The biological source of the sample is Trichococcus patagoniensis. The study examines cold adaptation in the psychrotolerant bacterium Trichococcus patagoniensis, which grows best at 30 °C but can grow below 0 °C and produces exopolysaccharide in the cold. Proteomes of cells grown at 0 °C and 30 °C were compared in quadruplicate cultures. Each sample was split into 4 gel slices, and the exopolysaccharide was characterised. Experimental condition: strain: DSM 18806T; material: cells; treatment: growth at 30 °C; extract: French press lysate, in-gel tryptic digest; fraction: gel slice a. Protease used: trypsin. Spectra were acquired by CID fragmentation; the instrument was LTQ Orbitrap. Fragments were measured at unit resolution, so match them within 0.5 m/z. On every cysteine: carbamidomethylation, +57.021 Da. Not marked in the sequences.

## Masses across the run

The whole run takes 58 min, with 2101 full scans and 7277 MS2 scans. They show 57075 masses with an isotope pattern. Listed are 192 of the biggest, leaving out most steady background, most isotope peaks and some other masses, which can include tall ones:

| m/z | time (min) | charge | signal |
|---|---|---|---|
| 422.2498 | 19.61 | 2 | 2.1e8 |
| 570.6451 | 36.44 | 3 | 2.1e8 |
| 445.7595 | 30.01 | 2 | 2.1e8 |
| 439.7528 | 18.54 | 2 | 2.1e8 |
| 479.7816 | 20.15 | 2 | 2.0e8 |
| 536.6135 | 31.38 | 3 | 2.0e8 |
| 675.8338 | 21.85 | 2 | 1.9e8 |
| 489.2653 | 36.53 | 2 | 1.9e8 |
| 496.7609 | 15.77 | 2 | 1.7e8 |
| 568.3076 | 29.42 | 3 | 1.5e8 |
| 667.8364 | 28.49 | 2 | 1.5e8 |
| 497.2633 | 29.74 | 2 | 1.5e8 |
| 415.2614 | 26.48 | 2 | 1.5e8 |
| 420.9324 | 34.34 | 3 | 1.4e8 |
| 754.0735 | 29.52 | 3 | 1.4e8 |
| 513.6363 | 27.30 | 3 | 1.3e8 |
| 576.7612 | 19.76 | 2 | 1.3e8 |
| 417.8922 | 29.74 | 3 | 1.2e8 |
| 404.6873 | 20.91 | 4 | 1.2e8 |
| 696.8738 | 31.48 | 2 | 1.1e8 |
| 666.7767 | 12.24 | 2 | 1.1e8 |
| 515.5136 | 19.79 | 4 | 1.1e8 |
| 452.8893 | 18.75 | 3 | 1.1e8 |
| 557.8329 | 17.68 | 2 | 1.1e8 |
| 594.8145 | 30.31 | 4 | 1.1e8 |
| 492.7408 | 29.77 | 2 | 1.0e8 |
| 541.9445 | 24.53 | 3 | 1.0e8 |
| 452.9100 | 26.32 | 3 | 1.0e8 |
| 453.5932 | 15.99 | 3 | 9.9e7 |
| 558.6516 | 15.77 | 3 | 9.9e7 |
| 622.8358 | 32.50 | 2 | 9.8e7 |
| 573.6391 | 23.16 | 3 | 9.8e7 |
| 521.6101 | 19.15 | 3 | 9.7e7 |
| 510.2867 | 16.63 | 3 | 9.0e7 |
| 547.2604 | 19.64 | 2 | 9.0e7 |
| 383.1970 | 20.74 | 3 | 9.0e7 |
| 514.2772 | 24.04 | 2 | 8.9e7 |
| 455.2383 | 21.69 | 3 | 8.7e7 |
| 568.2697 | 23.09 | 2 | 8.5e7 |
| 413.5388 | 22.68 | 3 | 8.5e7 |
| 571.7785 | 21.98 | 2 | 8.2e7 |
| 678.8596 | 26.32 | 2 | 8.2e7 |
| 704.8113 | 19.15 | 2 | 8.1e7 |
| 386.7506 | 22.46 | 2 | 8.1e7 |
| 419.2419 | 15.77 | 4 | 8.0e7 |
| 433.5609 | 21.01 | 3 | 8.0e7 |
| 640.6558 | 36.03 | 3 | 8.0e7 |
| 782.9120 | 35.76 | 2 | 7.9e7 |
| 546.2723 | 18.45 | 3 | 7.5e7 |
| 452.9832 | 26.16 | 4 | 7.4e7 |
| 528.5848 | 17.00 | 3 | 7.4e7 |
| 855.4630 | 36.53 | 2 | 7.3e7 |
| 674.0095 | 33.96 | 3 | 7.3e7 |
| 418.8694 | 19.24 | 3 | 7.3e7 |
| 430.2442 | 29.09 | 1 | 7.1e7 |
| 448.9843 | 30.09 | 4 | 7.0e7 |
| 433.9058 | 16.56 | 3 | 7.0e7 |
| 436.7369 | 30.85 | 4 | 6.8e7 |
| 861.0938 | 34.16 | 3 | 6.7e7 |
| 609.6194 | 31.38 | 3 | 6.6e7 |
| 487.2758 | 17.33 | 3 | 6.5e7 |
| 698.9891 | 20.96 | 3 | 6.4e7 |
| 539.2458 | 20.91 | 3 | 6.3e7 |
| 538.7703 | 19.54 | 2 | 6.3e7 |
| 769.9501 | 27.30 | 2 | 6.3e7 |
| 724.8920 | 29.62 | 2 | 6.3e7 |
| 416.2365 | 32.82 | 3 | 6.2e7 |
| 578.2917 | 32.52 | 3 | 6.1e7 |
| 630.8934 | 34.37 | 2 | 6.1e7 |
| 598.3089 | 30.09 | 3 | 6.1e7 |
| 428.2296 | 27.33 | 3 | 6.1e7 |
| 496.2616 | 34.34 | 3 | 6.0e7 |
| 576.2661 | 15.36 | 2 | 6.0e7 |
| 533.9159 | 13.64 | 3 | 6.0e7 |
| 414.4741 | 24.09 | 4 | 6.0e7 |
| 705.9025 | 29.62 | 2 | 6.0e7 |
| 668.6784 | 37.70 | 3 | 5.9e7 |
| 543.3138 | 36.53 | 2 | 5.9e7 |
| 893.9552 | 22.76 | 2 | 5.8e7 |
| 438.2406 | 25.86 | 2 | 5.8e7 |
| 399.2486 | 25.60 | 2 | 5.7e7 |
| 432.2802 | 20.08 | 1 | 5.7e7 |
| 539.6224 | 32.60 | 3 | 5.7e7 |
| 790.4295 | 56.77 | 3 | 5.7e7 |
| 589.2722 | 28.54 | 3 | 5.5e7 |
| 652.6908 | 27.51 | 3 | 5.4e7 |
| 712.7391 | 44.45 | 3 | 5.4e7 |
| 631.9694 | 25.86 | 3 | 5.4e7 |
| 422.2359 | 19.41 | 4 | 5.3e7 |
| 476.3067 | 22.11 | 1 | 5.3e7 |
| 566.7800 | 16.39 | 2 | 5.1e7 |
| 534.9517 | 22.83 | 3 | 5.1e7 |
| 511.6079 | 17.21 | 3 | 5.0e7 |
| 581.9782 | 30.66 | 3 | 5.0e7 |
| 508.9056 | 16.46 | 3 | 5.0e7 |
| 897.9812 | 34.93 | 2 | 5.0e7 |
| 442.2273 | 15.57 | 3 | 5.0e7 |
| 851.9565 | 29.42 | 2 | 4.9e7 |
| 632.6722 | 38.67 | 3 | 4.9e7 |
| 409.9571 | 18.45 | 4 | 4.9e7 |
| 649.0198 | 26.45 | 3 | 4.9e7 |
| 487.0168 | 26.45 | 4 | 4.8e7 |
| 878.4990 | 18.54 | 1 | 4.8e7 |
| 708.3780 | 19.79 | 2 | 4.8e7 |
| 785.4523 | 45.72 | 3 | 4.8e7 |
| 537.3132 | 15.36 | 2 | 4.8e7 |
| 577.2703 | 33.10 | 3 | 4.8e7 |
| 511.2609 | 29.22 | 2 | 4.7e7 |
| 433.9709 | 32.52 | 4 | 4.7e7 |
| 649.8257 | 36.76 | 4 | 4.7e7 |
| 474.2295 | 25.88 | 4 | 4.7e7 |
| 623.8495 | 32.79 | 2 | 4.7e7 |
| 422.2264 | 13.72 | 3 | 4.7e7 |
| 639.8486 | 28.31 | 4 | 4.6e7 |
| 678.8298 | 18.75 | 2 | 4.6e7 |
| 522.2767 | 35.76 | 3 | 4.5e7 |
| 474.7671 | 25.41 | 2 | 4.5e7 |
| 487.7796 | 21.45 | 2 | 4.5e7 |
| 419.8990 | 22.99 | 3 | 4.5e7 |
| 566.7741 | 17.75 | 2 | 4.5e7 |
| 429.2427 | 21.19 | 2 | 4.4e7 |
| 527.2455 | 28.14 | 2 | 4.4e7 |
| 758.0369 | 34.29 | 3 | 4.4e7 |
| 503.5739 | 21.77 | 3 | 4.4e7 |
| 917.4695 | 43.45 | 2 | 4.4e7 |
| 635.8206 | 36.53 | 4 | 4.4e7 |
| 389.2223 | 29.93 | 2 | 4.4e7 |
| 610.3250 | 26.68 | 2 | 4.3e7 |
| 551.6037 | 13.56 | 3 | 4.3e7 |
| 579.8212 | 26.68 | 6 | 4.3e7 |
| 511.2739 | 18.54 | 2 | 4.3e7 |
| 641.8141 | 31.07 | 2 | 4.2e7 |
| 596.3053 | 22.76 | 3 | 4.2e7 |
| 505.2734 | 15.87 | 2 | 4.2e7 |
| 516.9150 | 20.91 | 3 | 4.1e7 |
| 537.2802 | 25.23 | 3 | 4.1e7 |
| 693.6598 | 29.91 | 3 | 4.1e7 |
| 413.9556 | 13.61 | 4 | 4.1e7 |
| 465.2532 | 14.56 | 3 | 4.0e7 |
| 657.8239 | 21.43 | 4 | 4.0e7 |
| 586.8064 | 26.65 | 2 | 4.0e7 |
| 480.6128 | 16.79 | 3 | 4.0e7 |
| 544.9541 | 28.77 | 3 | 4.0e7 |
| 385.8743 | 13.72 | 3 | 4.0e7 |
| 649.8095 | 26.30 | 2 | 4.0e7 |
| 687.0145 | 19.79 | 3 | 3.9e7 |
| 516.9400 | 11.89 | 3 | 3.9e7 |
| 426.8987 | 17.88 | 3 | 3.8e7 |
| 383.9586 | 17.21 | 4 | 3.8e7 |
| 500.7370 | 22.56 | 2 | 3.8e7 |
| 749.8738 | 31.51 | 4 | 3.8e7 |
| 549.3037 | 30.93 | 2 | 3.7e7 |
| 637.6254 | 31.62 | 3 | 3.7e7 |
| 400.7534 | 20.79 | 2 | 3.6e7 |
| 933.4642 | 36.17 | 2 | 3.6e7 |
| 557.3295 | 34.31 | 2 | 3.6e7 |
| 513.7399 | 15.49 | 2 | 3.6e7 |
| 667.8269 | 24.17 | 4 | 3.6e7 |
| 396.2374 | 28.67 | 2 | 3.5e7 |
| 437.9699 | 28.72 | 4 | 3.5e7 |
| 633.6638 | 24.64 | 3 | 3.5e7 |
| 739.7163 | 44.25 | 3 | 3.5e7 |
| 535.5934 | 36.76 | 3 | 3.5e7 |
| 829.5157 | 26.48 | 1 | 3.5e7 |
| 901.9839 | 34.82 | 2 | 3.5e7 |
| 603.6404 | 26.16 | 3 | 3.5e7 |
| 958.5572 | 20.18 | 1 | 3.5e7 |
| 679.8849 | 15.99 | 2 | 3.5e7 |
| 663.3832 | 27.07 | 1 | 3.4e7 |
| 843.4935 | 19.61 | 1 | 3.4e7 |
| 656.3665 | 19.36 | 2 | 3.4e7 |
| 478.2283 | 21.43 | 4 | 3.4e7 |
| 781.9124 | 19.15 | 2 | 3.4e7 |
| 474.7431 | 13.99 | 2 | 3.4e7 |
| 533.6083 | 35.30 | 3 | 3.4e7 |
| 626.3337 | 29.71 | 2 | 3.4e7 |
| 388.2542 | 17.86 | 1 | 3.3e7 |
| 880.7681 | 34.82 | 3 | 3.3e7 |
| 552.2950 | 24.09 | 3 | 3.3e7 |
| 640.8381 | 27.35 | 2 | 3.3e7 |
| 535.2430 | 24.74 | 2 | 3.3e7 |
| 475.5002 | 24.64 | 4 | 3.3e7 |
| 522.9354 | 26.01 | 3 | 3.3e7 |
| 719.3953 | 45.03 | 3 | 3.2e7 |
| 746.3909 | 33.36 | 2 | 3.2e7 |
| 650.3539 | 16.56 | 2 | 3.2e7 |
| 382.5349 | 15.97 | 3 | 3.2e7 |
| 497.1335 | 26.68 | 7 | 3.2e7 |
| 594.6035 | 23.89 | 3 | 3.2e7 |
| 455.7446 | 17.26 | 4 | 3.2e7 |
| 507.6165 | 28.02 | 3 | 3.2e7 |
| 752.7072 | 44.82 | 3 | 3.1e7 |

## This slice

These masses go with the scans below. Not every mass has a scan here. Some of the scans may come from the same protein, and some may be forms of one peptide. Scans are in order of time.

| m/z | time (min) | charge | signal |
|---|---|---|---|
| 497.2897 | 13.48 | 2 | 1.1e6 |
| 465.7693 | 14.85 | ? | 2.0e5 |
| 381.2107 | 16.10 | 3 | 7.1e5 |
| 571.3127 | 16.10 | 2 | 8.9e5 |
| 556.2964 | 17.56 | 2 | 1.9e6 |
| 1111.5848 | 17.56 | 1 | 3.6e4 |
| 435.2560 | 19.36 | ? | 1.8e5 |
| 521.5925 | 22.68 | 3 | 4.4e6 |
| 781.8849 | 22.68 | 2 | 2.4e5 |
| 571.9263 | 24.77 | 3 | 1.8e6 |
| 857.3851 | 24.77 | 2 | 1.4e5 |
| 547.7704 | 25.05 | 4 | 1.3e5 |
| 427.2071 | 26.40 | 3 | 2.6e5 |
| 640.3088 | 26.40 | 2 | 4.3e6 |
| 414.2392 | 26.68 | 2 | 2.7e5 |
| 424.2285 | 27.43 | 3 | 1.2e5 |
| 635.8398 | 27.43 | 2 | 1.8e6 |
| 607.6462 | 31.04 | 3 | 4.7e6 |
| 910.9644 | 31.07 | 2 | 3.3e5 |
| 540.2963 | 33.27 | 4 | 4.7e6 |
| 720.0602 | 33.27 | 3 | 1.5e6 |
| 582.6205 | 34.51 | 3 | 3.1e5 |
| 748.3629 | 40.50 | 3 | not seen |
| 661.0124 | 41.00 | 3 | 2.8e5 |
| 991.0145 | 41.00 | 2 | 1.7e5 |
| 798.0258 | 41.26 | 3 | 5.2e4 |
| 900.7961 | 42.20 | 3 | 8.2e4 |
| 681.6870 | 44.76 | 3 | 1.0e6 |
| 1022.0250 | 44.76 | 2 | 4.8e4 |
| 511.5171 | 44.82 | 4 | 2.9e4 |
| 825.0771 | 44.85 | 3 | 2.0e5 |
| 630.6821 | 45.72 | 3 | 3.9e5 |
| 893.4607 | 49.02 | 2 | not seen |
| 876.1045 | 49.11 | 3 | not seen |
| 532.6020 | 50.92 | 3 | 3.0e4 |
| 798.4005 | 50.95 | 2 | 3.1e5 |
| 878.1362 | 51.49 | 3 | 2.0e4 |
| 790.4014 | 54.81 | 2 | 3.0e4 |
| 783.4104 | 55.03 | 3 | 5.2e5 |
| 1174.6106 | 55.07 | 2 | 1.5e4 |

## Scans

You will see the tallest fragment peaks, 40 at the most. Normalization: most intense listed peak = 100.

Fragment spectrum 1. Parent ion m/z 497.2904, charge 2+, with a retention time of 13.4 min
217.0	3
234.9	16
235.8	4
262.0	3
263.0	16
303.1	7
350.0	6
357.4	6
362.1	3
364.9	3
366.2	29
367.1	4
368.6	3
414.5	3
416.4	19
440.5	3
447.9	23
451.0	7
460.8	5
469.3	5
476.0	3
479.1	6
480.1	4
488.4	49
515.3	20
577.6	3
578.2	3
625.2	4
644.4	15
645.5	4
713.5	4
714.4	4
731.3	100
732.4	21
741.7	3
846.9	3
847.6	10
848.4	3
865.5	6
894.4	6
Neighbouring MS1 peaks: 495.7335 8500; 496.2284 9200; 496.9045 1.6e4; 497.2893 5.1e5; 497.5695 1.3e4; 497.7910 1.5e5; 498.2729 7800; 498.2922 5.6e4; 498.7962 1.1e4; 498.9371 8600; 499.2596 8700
Fragment assignments: y2 +RK at 303.1 | y3 +I at 416.4 | y4 +V at 515.3 | y5 +E at 644.4 | y6 +S at 731.3 | y6(2+) at 366.2 | y7 +Y at 894.4 | y7(2+) at 447.9 | b2 +VY at 263.0 | b3 +S at 350.0 | b4 +E at 479.1 | b5 +V at 578.2 | b7 +IR at 847.6 | prec-H2O(2+) at 488.4 | y5 iso1 at 645.5 | y6 iso1 at 732.4 | b7 iso1 at 848.4
Rank 1: VYSEVIRK - firm
From: CTP synthase (pyrG, A0A2T5IF39)

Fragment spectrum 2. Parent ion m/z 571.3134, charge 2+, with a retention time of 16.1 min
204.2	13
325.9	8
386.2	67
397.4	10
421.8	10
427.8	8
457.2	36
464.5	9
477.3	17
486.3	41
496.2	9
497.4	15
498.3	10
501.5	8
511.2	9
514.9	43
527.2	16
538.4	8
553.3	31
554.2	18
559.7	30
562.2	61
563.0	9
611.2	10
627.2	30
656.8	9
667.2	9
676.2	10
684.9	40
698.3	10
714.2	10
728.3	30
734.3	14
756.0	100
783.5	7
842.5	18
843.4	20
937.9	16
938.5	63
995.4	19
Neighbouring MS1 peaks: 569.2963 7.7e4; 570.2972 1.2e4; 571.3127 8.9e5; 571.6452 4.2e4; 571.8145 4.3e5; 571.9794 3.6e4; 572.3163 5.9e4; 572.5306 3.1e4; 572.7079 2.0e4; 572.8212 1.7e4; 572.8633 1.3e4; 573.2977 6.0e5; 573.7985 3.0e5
Fragment assignments: y4 at 386.2 | y5 +A at 457.2 | y7 +GI at 627.2 | y8 +S at 714.2 | y9 +E at 843.4 | y10(2+) +Q at 486.3 | b5 at 514.9 | b11 at 995.4 | y10-H2O(2+) at 477.3 | b7-H2O at 667.2 | prec-H2O(2+) at 562.2
Rank 1: GIQESGIAPAAK - good
From: beta-N-acetylhexosaminidase (C8U37_103102, A0A2T5IPG8)

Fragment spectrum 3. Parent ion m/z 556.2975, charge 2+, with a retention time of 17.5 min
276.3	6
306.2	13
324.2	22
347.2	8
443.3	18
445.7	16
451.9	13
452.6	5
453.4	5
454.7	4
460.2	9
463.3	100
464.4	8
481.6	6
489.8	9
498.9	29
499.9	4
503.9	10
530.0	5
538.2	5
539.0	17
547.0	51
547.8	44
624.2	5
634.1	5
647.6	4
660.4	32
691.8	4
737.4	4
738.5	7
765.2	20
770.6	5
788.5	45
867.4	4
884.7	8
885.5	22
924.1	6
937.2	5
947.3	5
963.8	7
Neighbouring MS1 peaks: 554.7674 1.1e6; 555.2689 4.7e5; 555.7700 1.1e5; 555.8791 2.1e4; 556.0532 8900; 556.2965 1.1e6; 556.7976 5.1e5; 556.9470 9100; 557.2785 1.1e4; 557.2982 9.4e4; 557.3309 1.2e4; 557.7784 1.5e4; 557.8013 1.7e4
Fragment assignments: y2 +TR at 276.3 | y3 +A at 347.2 | y4 +L at 460.2 | y6 +SL at 660.4 | y7 +Q at 788.5 | y8(2+) +H at 463.3 | y9(2+) +A at 498.9 | b3 +DAH at 324.2 | b4 +Q at 451.9 | b5 +S at 539.0 | b7 +LL at 765.2 | y4-NH3 at 443.3 | y7-H2O at 770.6 | y9-H2O(2+) at 489.8 | b3-H2O at 306.2 | a6 at 624.2 | a7 at 737.4 | prec-H2O(2+) at 547.0
Rank 1: DAHQSLLATR - firm
From: Pyruvate carboxylase (C8U37_10548, A0A2T5IMW3)

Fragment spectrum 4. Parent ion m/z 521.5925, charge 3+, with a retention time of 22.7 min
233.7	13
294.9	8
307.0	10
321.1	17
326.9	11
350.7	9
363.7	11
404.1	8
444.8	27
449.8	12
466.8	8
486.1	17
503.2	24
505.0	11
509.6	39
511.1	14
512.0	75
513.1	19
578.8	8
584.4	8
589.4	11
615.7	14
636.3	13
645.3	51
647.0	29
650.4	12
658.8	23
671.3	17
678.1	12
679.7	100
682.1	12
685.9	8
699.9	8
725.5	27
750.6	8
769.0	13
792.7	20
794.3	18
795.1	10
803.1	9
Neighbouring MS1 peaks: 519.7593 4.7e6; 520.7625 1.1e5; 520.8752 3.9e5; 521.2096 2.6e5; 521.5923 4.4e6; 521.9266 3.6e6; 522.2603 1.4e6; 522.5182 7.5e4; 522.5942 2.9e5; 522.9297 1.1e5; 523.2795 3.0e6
Fragment assignments: y2 +SK at 233.7 | y4 +AV at 404.1 | y6 +DQ at 647.0 | y7 +F at 794.3 | y12(2+) at 645.3 | y13(2+) +C at 725.5 | b7 at 769.0 | b11(2+) at 615.7 | b13-H2O(2+) at 699.9 | y7 iso1 at 795.1
Rank 1: LCVHASTFDQAVSK - firm
From: Pyruvate carboxylase (C8U37_10548, A0A2T5IMW3)

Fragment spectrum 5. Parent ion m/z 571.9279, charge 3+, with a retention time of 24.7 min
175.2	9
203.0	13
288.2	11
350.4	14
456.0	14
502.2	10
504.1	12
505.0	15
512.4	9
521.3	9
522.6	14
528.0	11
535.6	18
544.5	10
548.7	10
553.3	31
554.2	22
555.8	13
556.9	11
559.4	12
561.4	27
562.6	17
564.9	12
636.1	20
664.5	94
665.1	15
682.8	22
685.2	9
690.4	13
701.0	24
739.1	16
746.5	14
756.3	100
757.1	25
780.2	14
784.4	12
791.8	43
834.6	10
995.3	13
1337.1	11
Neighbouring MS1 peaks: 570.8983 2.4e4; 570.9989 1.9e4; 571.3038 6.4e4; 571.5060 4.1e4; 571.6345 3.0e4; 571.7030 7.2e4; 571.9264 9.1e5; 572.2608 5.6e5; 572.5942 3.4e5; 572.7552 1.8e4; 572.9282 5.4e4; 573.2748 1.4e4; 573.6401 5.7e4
Fragment assignments: y1 +R at 175.2 | y9(2+) at 561.4 | y11(2+) +NE at 682.8 | y12(2+) +F at 756.3 | y13(2+) +A at 791.8 | b2 +MA at 203.0 | b3 +F at 350.4
Rank 1: MAFNEQEAREGFER - good
From: Pyruvate carboxylase (C8U37_10548, A0A2T5IMW3)

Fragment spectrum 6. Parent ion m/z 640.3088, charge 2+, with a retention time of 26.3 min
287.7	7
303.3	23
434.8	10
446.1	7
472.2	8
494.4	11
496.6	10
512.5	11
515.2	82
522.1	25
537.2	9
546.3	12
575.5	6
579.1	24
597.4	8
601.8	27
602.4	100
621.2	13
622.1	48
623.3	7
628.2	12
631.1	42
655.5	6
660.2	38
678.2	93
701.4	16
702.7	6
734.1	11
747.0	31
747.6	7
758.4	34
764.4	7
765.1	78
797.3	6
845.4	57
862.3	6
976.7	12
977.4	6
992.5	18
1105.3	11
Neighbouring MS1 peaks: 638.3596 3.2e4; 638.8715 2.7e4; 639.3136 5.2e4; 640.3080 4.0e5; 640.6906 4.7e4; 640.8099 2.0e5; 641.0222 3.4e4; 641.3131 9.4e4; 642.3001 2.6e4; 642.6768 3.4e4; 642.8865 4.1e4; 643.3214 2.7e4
Fragment assignments: y2 +QR at 303.3 | y4 +PD at 515.2 | y5 +S at 602.4 | y6 +V at 701.4 | y7 +G at 758.4 | y8 +S at 845.4 | y9 +F at 992.5 | y9(2+) at 496.6 | y10(2+) +V at 546.3 | b5 at 522.1 | b6 +G at 579.1 | b7 +V at 678.2 | b8 +S at 765.1 | b9 +P at 862.3 | b10 +D at 977.4 | b11 +Q at 1105.3 | y10-H2O(2+) at 537.2 | b7-H2O at 660.2 | prec-H2O(2+) at 631.1
Rank 1: GMVFSGVSPDQR - firm
From: CTP synthase (pyrG, A0A2T5IF39)

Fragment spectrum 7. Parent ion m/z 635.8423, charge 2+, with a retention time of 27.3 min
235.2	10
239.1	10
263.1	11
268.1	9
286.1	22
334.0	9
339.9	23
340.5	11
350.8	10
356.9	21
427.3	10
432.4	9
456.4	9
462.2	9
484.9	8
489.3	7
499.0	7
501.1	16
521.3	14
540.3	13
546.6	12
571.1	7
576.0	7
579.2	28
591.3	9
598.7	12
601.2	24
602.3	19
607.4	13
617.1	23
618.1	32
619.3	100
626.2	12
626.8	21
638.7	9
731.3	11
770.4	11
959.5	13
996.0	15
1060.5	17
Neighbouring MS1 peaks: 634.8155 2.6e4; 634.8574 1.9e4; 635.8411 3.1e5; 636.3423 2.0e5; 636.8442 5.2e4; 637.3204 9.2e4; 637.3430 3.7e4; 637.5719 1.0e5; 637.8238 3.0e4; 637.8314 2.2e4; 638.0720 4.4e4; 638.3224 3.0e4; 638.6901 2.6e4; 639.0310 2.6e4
Fragment assignments: y4 at 501.1 | y6 +VM at 731.3 | y8 +DI at 959.5 | y9 +T at 1060.5 | y10(2+) +P at 579.2 | b4 at 427.3 | b5 +I at 540.3 | b7 +VM at 770.4 | prec-H2O(2+) at 626.8
Rank 1: IPTDIVMPEQK - firm
From: Pyruvate carboxylase (C8U37_10548, A0A2T5IMW3)

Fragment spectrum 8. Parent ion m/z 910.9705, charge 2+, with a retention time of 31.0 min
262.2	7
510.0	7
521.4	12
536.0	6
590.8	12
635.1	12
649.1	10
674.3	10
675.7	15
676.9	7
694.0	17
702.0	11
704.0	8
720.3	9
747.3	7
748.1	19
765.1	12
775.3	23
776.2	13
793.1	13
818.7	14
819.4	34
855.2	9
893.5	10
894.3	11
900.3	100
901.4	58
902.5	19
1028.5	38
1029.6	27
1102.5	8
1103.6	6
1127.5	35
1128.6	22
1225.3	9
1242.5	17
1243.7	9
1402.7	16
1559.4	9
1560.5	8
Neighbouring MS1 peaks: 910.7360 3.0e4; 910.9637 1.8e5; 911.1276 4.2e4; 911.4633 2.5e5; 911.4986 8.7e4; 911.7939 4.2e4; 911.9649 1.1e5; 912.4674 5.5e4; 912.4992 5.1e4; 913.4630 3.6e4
Fragment assignments: y2 +SR at 262.2 | y6 at 674.3 | y8 +PE at 900.3 | y9 +K at 1028.5 | y10 +V at 1127.5 | y11 +D at 1242.5 | y12 +C at 1402.7 | y12(2+) at 702.0 | y14(2+) +SF at 819.4 | b6 at 694.0 | b7 +V at 793.1 | b9(2+) +KP at 510.0 | b14 at 1559.4 | a7 at 765.1 | b7-H2O or y13(2+) at 775.3 | y8 iso1 at 901.4 | y9 iso1 at 1029.6 | y10 iso1 at 1128.6 | b14 iso1 at 1560.5
Rank 1: LASFCDVKPEAVIESR - firm
From: CTP synthase (pyrG, A0A2T5IF39)

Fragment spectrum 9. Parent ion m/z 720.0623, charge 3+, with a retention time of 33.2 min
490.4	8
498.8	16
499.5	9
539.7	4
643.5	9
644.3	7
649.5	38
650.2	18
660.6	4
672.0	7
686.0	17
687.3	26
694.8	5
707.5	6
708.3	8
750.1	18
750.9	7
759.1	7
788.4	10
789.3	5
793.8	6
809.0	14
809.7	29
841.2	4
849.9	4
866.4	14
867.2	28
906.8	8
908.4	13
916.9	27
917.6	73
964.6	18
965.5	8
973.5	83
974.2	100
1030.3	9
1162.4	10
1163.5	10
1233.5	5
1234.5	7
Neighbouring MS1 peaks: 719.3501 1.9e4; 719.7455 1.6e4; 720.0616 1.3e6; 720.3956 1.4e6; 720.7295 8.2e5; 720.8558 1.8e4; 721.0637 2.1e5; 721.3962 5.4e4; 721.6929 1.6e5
Fragment assignments: y7 at 788.4 | y9(2+) +AH at 498.8 | y14(2+) at 809.0 | y14(3+) at 539.7 | y15(2+) +D at 866.4 | y16(2+) +T at 916.9 | y17(2+) +L at 973.5 | y17(3+) at 649.5 | y18(2+) +L at 1030.3 | y18(3+) at 687.3 | b10 at 1162.4 | b11 +A at 1233.5 | b12(2+) +H at 686.0 | b15(2+) +QSL at 849.9 | b16(2+) +L at 906.8 | y17-H2O(2+) at 964.6 | y7 iso1 at 789.3
Rank 1: VLLTDTTFRDAHQSLLATR - firm
From: Pyruvate carboxylase (C8U37_10548, A0A2T5IMW3)

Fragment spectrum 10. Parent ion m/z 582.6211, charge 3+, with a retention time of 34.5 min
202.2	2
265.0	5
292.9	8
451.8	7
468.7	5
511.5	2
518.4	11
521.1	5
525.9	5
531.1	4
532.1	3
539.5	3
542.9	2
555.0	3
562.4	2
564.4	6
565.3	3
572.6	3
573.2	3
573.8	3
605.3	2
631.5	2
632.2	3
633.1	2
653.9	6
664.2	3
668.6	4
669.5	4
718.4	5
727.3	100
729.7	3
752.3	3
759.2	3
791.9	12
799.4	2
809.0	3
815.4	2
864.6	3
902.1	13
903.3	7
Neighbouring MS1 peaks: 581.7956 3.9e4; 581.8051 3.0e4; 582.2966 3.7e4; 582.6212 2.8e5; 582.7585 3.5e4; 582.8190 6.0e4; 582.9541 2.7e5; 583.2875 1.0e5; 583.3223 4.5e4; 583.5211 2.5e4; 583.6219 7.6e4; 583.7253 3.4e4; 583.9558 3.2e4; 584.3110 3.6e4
Fragment assignments: y11(2+) at 653.9 | y12(2+) +F at 727.3 | b7(2+) at 451.8
Rank 1: YEFNNAYRDILAEK - good
From: CTP synthase (pyrG, A0A2T5IF39)

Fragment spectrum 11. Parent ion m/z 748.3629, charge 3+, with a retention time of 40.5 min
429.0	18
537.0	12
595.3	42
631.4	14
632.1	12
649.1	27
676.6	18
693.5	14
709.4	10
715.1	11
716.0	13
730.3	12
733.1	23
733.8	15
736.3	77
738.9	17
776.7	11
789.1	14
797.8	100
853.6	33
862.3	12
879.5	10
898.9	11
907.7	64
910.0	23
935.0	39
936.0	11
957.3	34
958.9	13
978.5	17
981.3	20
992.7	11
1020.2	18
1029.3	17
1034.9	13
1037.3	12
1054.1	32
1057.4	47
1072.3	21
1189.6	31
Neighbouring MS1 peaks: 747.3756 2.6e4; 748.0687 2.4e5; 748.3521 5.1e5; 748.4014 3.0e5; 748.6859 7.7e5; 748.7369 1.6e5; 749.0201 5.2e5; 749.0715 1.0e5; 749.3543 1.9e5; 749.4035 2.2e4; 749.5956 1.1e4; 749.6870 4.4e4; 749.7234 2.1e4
Fragment assignments: y10 at 1189.6 | y10(2+) at 595.3 | y11(2+) +Y at 676.6 | y12(2+) +N at 733.8 | y13(2+) +Q at 797.8 | y14(2+) +Y at 879.5 | y15(2+) +G at 907.7 | y16(2+) +V at 957.3 | y17(2+) +A at 992.7 | b5 at 429.0 | b7 +GY at 649.1 | b18(2+) at 978.5 | b19(2+) +I at 1034.9 | y15-H2O(2+) at 898.9 | b7-NH3 at 632.1
Rank 1: GSNAVGYQNYPDNGLEEFIR - good
From: Pyruvate carboxylase (C8U37_10548, A0A2T5IMW3)

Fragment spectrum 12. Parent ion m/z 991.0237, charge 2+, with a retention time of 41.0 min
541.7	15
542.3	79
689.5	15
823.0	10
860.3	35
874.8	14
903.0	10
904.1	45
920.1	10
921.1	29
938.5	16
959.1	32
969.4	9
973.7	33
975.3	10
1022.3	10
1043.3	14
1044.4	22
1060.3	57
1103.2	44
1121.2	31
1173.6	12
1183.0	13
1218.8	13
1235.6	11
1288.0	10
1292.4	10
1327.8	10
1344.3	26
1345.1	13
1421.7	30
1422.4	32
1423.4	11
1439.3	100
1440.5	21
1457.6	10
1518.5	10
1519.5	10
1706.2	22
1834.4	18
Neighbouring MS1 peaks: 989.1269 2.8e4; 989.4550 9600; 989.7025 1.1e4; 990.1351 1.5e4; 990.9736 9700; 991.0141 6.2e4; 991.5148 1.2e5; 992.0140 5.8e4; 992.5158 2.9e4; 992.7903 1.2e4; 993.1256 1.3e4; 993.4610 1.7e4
Fragment assignments: y5 at 542.3 | y8 +NGF at 860.3 | y9 +V at 959.1 | y10 +T at 1060.3 | y11 +I at 1173.6 | y13 +GN at 1344.3 | y14 +I at 1457.6 | y16(2+) +QY at 874.8 | b8 at 921.1 | b9 +T at 1022.3 | b10 +V at 1121.2 | b12 +NG at 1292.4 | b13 +F at 1439.3 | y10-NH3 at 1043.3 | b8-H2O at 903.0 | b8-NH3 at 904.1 | b10-H2O at 1103.2 | b13-NH3 at 1422.4 | b14-H2O at 1518.5 | b14-NH3 at 1519.5 | y13 iso1 at 1345.1 | b13-NH3 iso1 at 1423.4
Rank 1: TMQYIGNITVNGFPGIQK - firm
From: Pyruvate carboxylase (C8U37_10548, A0A2T5IMW3)

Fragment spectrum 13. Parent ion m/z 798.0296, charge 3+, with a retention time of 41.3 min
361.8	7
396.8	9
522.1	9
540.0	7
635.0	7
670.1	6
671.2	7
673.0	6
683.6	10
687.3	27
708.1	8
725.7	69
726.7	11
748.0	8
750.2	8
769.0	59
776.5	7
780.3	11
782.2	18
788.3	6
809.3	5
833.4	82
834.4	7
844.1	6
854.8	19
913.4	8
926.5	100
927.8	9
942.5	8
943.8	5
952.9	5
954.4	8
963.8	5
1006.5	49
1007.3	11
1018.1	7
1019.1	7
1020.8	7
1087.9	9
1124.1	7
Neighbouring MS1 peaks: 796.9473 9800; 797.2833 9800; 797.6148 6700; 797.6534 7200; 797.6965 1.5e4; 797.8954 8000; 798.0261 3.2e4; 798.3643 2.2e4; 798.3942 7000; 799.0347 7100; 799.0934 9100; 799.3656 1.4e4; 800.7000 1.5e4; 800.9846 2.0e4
Fragment assignments: y7 at 844.1 | y12(2+) at 687.3 | y13(2+) +Y at 769.0 | y14(2+) +E at 833.4 | y15(2+) +W at 926.5 | y16(2+) +C at 1006.5 | y17(2+) +Y at 1087.9 | y17(3+) at 725.7 | b4 at 540.0 | b7 +WEY at 1018.1 | b4-H2O at 522.1 | b5-H2O at 708.1
Rank 1: DTYCWEYPDFAVPEEVSKR as its M+1 isotope - good
From: Transketolase (C8U37_11147, A0A2T5IJH5)

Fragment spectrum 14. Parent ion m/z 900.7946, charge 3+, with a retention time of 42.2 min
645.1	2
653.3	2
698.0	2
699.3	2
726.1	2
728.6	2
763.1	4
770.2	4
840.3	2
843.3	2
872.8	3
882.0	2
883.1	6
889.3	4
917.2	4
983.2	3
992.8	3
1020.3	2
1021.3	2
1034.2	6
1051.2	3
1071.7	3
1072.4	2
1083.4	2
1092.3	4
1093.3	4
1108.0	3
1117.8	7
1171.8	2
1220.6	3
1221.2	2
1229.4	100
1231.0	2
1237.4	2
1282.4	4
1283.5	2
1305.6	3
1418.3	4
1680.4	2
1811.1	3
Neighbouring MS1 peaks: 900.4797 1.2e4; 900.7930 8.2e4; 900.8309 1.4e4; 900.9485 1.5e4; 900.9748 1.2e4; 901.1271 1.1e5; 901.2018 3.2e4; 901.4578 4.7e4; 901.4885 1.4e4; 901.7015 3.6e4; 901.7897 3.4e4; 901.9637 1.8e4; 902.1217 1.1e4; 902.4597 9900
Fragment assignments: y6 at 763.1 | y8 +EK at 1020.3 | y10 +YV at 1282.4 | y19(2+) at 1093.3 | b7 at 699.3 | b8 +A at 770.2 | b9 +F at 917.2 | b14 at 1418.3 | b16 +YV at 1680.4 | b22(2+) at 1229.4 | a9 at 889.3 | y10 iso1 at 1283.5
Rank 1: ARSEALAAFGSDEIYVEKYIQDPK - firm
From: Pyruvate carboxylase (C8U37_10548, A0A2T5IMW3)

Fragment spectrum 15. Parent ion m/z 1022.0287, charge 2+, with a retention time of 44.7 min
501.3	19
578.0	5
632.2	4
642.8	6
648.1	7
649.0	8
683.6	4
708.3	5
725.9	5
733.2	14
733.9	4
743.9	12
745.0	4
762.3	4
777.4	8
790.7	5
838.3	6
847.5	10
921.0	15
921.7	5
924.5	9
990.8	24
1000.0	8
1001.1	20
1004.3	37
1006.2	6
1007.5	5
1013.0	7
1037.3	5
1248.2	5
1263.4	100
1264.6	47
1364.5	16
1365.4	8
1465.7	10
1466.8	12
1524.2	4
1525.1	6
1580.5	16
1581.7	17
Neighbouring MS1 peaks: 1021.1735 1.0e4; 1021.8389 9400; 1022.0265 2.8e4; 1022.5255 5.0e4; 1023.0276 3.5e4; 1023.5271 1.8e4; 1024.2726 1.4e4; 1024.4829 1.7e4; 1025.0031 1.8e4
Fragment assignments: y4 at 501.3 | y5 +F at 648.1 | y6 +E at 777.4 | y7 +F at 924.5 | y8 +L at 1037.3 | y10 +PE at 1263.4 | y10(2+) at 632.2 | y11 +T at 1364.5 | y12 +T at 1465.7 | y12(2+) at 733.2 | y13 +D at 1580.5 | y13(2+) at 790.7 | y14(2+) +I at 847.5 | y15(2+) +F at 921.0 | b5 at 578.0 | b9 at 1006.2 | y14-H2O(2+) at 838.3 | b7-H2O at 762.3 | prec-H2O(2+) at 1013.0 | y10 iso1 at 1264.6 | y11 iso1 at 1365.4 | y13 iso1 at 1581.7
Rank 1: TTFIDTTPELFEFPKTR - firm
From: Pyruvate carboxylase (C8U37_10548, A0A2T5IMW3)

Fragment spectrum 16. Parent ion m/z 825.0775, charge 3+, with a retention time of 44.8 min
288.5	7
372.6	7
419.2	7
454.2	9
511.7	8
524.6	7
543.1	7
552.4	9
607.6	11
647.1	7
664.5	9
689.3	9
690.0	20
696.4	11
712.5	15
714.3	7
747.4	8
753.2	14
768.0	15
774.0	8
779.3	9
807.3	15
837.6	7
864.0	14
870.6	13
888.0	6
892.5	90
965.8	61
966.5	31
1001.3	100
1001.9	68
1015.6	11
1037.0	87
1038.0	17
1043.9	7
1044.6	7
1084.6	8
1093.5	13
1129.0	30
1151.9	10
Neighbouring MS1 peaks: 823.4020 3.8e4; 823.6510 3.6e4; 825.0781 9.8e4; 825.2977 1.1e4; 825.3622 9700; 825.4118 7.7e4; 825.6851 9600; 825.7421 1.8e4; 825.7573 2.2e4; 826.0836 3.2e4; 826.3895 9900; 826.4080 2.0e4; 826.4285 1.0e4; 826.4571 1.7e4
Fragment assignments: y14(2+) at 864.0 | y15(2+) +G at 892.5 | y16(2+) +F at 965.8 | y17(2+) +A at 1001.3 | y18(2+) +A at 1037.0 | y19(2+) +L at 1093.5 | y20(2+) +A at 1129.0 | y20(3+) at 753.2 | b6 at 543.1 | b8 +FG at 747.4 | y19-H2O(2+) at 1084.6 | b5-H2O at 454.2
Rank 1: SEALAAFGSDEIYVEKYIQDPK - good
From: Pyruvate carboxylase (C8U37_10548, A0A2T5IMW3)

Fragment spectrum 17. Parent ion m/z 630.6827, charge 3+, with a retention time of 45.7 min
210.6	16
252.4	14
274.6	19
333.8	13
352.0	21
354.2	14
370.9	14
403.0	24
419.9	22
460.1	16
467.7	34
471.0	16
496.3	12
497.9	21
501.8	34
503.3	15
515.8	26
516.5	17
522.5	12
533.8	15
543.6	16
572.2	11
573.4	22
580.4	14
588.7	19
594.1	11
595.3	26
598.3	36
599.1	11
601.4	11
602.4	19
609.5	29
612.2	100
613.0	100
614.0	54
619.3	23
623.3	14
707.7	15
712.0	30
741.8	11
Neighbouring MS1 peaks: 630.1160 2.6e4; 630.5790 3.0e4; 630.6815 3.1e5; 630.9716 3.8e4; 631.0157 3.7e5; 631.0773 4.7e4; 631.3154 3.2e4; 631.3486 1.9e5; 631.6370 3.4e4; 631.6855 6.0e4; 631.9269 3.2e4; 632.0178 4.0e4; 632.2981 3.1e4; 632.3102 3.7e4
Fragment assignments: -
Rank 1: none found

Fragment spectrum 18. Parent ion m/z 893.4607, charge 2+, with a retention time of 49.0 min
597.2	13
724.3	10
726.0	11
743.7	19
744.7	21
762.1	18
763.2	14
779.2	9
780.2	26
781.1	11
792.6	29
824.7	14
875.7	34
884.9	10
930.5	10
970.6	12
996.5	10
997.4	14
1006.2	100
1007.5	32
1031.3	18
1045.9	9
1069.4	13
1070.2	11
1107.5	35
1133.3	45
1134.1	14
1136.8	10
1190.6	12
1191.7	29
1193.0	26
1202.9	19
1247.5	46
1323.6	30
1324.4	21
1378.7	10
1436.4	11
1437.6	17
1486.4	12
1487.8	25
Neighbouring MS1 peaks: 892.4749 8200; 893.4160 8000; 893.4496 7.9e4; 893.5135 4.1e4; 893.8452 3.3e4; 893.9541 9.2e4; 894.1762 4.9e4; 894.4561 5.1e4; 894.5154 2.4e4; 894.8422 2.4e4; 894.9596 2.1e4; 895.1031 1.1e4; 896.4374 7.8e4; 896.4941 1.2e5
Relative to scan 15, this peptide measures about 257.14 Da lighter. Shifted by that mass, divided by the ion's charge: scan 15's y11 to 1107.5 (y9 here), y13 to 1323.6 (y11 here), y15(2+) to 792.6 (y13(2+) here).
Fragment assignments: y9 at 1107.5 | y11 +DT at 1323.6 | y12 +I at 1436.4 | y13(2+) +F at 792.6 | b7-H2O or y6-H2O at 762.1 | y6 or b7 at 780.2 | y8 or b9 at 1006.2
Rank 1: TTFIDTTPELFEFPK - good
From: Pyruvate carboxylase (C8U37_10548, A0A2T5IMW3)

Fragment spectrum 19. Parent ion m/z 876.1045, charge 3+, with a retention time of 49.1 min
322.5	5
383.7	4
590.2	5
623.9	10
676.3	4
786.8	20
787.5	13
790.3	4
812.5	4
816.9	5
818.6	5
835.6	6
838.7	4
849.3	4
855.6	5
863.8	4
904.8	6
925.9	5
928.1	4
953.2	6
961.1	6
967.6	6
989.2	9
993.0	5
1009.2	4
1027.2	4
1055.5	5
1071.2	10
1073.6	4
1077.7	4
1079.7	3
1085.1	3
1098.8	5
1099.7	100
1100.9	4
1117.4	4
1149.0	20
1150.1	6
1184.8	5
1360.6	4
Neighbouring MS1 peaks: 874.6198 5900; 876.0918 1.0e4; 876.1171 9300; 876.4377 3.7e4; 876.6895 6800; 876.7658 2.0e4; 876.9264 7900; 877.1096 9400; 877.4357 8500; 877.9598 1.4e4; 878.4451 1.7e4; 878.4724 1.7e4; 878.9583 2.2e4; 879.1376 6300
Compared with scan 11, the neutral mass is about 383.22 Da heavier. Shifted by that mass, divided by the ion's charge: that scan's y10(2+) to 786.8 (y14(2+) here), y13(2+) to 989.2 (y17(2+) here), y14(2+) to 1071.2 (y18(2+) here), y15(2+) to 1099.7 (y19(2+) here), y16(2+) to 1149.0 (y20(2+) here).
Fragment assignments: y7 at 818.6 | y11(2+) at 623.9 | y12 +N at 1360.6 | y14(2+) +PD at 786.8 | y17(2+) +QNY at 989.2 | y18(2+) +Y at 1071.2 | y19(2+) +G at 1099.7 | y20(2+) +V at 1149.0 | y21(2+) +A at 1184.8
Rank 1: GSNAVGYQNYPDNGLEEFIRLAAK - good
From: Pyruvate carboxylase (C8U37_10548, A0A2T5IMW3)

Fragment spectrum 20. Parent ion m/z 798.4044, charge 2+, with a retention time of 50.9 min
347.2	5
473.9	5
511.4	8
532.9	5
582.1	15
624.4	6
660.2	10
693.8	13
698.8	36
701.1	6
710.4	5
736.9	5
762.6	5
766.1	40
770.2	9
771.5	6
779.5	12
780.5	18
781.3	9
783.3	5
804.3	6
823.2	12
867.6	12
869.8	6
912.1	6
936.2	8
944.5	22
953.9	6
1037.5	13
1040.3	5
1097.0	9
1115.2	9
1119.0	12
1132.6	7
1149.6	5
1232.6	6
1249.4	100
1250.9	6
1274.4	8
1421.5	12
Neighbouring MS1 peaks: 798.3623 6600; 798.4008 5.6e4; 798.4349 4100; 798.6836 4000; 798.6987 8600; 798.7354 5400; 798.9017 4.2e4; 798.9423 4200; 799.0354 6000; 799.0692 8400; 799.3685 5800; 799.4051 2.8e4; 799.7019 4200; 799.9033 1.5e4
Fragment assignments: y4 at 582.1 | y5 +Q at 710.4 | y6 +L at 823.2 | y7 +L at 936.2 | y8 +T at 1037.5 | y10 +PD at 1249.4 | y11(2+) +M(+15.99) at 698.8 | y12(2+) +Q at 762.6 | b3 +AQM(+15.99) at 347.2 | b6 +PDT at 660.2 | b11 at 1274.4 | b12 +F at 1421.5 | y10-NH3 at 1232.6
Rank 1: AQM(+15.99)PDTLLQM(+15.99)LFR - firm
From: Pyruvate carboxylase (C8U37_10548, A0A2T5IMW3)

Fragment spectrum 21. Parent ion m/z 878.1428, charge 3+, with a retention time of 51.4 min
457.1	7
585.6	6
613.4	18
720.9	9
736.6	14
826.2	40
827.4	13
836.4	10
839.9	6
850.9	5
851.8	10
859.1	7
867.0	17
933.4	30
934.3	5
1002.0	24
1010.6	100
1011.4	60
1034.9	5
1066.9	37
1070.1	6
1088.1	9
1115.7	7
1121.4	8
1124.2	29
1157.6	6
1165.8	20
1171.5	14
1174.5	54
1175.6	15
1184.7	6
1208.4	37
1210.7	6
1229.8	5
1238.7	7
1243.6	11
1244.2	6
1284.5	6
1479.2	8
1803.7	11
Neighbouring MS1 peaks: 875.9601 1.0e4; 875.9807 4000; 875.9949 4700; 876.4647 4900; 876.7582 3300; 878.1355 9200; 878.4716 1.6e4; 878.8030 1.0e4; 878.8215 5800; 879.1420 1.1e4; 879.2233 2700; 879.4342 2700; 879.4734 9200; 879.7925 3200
Fragment assignments: y8 at 836.4 | y9 +P at 933.4 | y11 +TH at 1171.5 | y12 +I at 1284.5 | y18(2+) at 1010.6 | y19(2+) +I at 1066.9 | y20(2+) +N at 1124.2 | y21(2+) +T at 1174.5 | y22(2+) +K at 1238.7 | y22(3+) at 826.2 | y23(3+) +V at 859.1 | b6 at 613.4 | b15(2+) at 850.9 | b22(2+) at 1208.4 | b23(2+) +A at 1243.6 | y21-H2O(2+) at 1165.8 | y9 iso1 at 934.3
Rank 1: GVKTNIPFMFNVITHPIFVSGDAK - firm
From: Pyruvate carboxylase (C8U37_10548, A0A2T5IMW3)

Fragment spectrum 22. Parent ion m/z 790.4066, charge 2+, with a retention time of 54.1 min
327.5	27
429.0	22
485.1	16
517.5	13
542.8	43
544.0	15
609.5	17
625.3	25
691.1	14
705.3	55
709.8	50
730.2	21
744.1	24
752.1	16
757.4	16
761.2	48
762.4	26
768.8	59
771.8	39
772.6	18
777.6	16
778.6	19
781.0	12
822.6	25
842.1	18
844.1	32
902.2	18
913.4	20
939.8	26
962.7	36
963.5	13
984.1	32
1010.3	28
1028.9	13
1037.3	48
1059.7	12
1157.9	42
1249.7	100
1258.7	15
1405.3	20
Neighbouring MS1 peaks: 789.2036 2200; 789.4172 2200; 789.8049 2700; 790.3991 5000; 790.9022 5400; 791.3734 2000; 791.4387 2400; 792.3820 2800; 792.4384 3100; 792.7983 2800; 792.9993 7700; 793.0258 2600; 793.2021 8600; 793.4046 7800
Against scan 20, the neutral mass is about 16.00 Da lighter. The peaks in common include that scan's y8 and y10. Moved by the same mass, divided by the ion's charge: that scan's b12 to 1405.3, y11(2+) to 691.1.
Fragment assignments: y8 at 1037.3 | y10 +PD at 1249.7 | y10(2+) at 625.3 | y11(2+) +M at 691.1 | b5 at 542.8 | b12 at 1405.3 | prec-H2O(2+) at 781.0
Rank 1: AQMPDTLLQM(+15.99)LFR - firm
From: Pyruvate carboxylase (C8U37_10548, A0A2T5IMW3)

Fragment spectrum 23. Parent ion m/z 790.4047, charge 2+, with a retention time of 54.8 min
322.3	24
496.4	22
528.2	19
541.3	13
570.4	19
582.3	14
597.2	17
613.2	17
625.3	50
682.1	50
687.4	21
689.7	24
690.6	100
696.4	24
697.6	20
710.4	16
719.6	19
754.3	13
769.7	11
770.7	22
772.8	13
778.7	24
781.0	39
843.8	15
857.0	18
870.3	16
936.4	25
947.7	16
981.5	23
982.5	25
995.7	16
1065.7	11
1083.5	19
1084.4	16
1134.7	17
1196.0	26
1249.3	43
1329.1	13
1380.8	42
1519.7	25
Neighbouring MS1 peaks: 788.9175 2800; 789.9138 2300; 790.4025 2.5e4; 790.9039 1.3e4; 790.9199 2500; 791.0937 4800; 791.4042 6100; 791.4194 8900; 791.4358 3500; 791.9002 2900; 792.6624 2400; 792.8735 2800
The same precursor as scan 22. Recurring here: scan 22's y10, y10(2+) and y11(2+).
Fragment assignments: y2 +FR at 322.3 | y4 +M(+15.99)L at 582.3 | y5 +Q at 710.4 | y7 +LL at 936.4 | y10 +PDT at 1249.3 | y10(2+) at 625.3 | y11 +M at 1380.8 | y11(2+) at 690.6 | b8 at 870.3 | y11-H2O(2+) at 682.1 | b9-NH3 at 981.5 | prec-H2O(2+) at 781.0
Rank 1: AQMPDTLLQM(+15.99)LFR - firm
From: Pyruvate carboxylase (C8U37_10548, A0A2T5IMW3)

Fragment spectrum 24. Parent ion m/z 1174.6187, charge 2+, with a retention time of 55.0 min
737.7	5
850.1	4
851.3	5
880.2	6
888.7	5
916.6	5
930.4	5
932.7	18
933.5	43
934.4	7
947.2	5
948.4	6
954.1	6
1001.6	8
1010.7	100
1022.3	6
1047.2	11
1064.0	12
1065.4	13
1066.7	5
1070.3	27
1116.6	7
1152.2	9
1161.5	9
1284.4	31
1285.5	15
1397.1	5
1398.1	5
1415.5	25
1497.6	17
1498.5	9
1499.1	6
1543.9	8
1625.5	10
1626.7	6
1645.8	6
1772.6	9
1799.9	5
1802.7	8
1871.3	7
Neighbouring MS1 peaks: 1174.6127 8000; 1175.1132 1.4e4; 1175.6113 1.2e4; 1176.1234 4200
Against scan 21, the neutral mass is about 284.18 Da lighter. Recurring here: that scan's y9, y12 and y18(2+).
Fragment assignments: y9 at 933.5 | y10 +H at 1070.3 | y12 +IT at 1284.4 | y14 +NV at 1497.6 | y18(2+) at 1010.7 | b7 at 851.3 | b12 at 1415.5 | b14 +PI at 1625.5 | b15 +F at 1772.6 | b8-H2O at 947.2 | b8-NH3 at 948.4 | b9-NH3 at 1047.2 | y9 iso1 at 934.4 | y12 iso1 at 1285.5 | y14 iso1 at 1498.5
Rank 1: TNIPFMFNVITHPIFVSGDAK - good
From: Pyruvate carboxylase (C8U37_10548, A0A2T5IMW3)

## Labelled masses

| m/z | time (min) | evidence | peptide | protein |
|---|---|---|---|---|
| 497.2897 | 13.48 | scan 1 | VYSEVIRK | pyrG |
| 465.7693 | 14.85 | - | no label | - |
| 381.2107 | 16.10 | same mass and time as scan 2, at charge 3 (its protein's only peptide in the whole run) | GIQESGIAPAAK | beta-N-acetylhexosaminidase (A0A2T5IPG8) (rests on one peptide) |
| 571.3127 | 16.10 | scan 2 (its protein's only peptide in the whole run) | GIQESGIAPAAK | beta-N-acetylhexosaminidase (A0A2T5IPG8) (rests on one peptide) |
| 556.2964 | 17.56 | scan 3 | DAHQSLLATR | Pyruvate carboxylase (A0A2T5IMW3) |
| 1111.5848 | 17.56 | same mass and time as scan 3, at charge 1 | DAHQSLLATR | Pyruvate carboxylase (A0A2T5IMW3) |
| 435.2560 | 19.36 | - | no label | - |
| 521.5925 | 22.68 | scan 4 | LCVHASTFDQAVSK | Pyruvate carboxylase (A0A2T5IMW3) |
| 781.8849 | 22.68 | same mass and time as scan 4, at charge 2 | LCVHASTFDQAVSK | Pyruvate carboxylase (A0A2T5IMW3) |
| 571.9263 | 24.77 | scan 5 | MAFNEQEAREGFER | Pyruvate carboxylase (A0A2T5IMW3) |
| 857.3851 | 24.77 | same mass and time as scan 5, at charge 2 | MAFNEQEAREGFER | Pyruvate carboxylase (A0A2T5IMW3) |
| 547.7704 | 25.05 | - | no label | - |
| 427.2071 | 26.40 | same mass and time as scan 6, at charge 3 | GMVFSGVSPDQR | pyrG |
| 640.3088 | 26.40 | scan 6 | GMVFSGVSPDQR | pyrG |
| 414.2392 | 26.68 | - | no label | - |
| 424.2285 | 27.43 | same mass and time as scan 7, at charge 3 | IPTDIVMPEQK | Pyruvate carboxylase (A0A2T5IMW3) |
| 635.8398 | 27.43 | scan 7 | IPTDIVMPEQK | Pyruvate carboxylase (A0A2T5IMW3) |
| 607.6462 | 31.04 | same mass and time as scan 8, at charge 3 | LASFCDVKPEAVIESR | pyrG |
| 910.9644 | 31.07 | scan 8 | LASFCDVKPEAVIESR | pyrG |
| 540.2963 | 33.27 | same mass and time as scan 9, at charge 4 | VLLTDTTFRDAHQSLLATR | Pyruvate carboxylase (A0A2T5IMW3) |
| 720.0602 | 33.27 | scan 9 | VLLTDTTFRDAHQSLLATR | Pyruvate carboxylase (A0A2T5IMW3) |
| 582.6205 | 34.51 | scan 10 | YEFNNAYRDILAEK | pyrG |
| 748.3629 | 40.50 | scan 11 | GSNAVGYQNYPDNGLEEFIR | Pyruvate carboxylase (A0A2T5IMW3) |
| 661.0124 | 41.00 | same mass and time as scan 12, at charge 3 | TMQYIGNITVNGFPGIQK | Pyruvate carboxylase (A0A2T5IMW3) |
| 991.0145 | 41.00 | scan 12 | TMQYIGNITVNGFPGIQK | Pyruvate carboxylase (A0A2T5IMW3) |
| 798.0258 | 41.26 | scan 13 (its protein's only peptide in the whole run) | DTYCWEYPDFAVPEEVSKR as its M+1 isotope | Transketolase (A0A2T5IJH5) (rests on one peptide) |
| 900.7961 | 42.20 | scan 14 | ARSEALAAFGSDEIYVEKYIQDPK | Pyruvate carboxylase (A0A2T5IMW3) |
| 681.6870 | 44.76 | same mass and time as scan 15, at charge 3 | TTFIDTTPELFEFPKTR | Pyruvate carboxylase (A0A2T5IMW3) |
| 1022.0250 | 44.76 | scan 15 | TTFIDTTPELFEFPKTR | Pyruvate carboxylase (A0A2T5IMW3) |
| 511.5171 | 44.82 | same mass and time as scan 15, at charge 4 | TTFIDTTPELFEFPKTR | Pyruvate carboxylase (A0A2T5IMW3) |
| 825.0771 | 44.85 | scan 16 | SEALAAFGSDEIYVEKYIQDPK | Pyruvate carboxylase (A0A2T5IMW3) |
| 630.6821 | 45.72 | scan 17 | no label | - |
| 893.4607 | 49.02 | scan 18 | TTFIDTTPELFEFPK | Pyruvate carboxylase (A0A2T5IMW3) |
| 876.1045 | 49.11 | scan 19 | GSNAVGYQNYPDNGLEEFIRLAAK | Pyruvate carboxylase (A0A2T5IMW3) |
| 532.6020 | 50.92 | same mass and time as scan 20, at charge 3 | AQM(+15.99)PDTLLQM(+15.99)LFR | Pyruvate carboxylase (A0A2T5IMW3) |
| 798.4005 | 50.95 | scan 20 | AQM(+15.99)PDTLLQM(+15.99)LFR | Pyruvate carboxylase (A0A2T5IMW3) |
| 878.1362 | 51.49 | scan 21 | GVKTNIPFMFNVITHPIFVSGDAK | Pyruvate carboxylase (A0A2T5IMW3) |
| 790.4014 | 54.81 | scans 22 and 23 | AQMPDTLLQM(+15.99)LFR | Pyruvate carboxylase (A0A2T5IMW3) |
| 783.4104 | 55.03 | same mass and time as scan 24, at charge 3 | TNIPFMFNVITHPIFVSGDAK | Pyruvate carboxylase (A0A2T5IMW3) |
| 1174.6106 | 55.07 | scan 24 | TNIPFMFNVITHPIFVSGDAK | Pyruvate carboxylase (A0A2T5IMW3) |

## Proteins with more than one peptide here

- Scans 1, 6, 8 and 10: 4 peptides of CTP synthase (pyrG, A0A2T5IF39). These scans cover residues 94-101, 225-240 and 465-490 of its 535 residues.
- Scans 3, 4, 5, 7, 9, 11, 12, 14, 15, 16, 18, 19, 20, 21, 22, 23 and 24: 15 peptides of Pyruvate carboxylase (C8U37_10548, A0A2T5IMW3). These scans cover residues 170-207, 394-407, 419-459, 465-482, 493-503, 529-547 and 598-634 of its 1143 residues.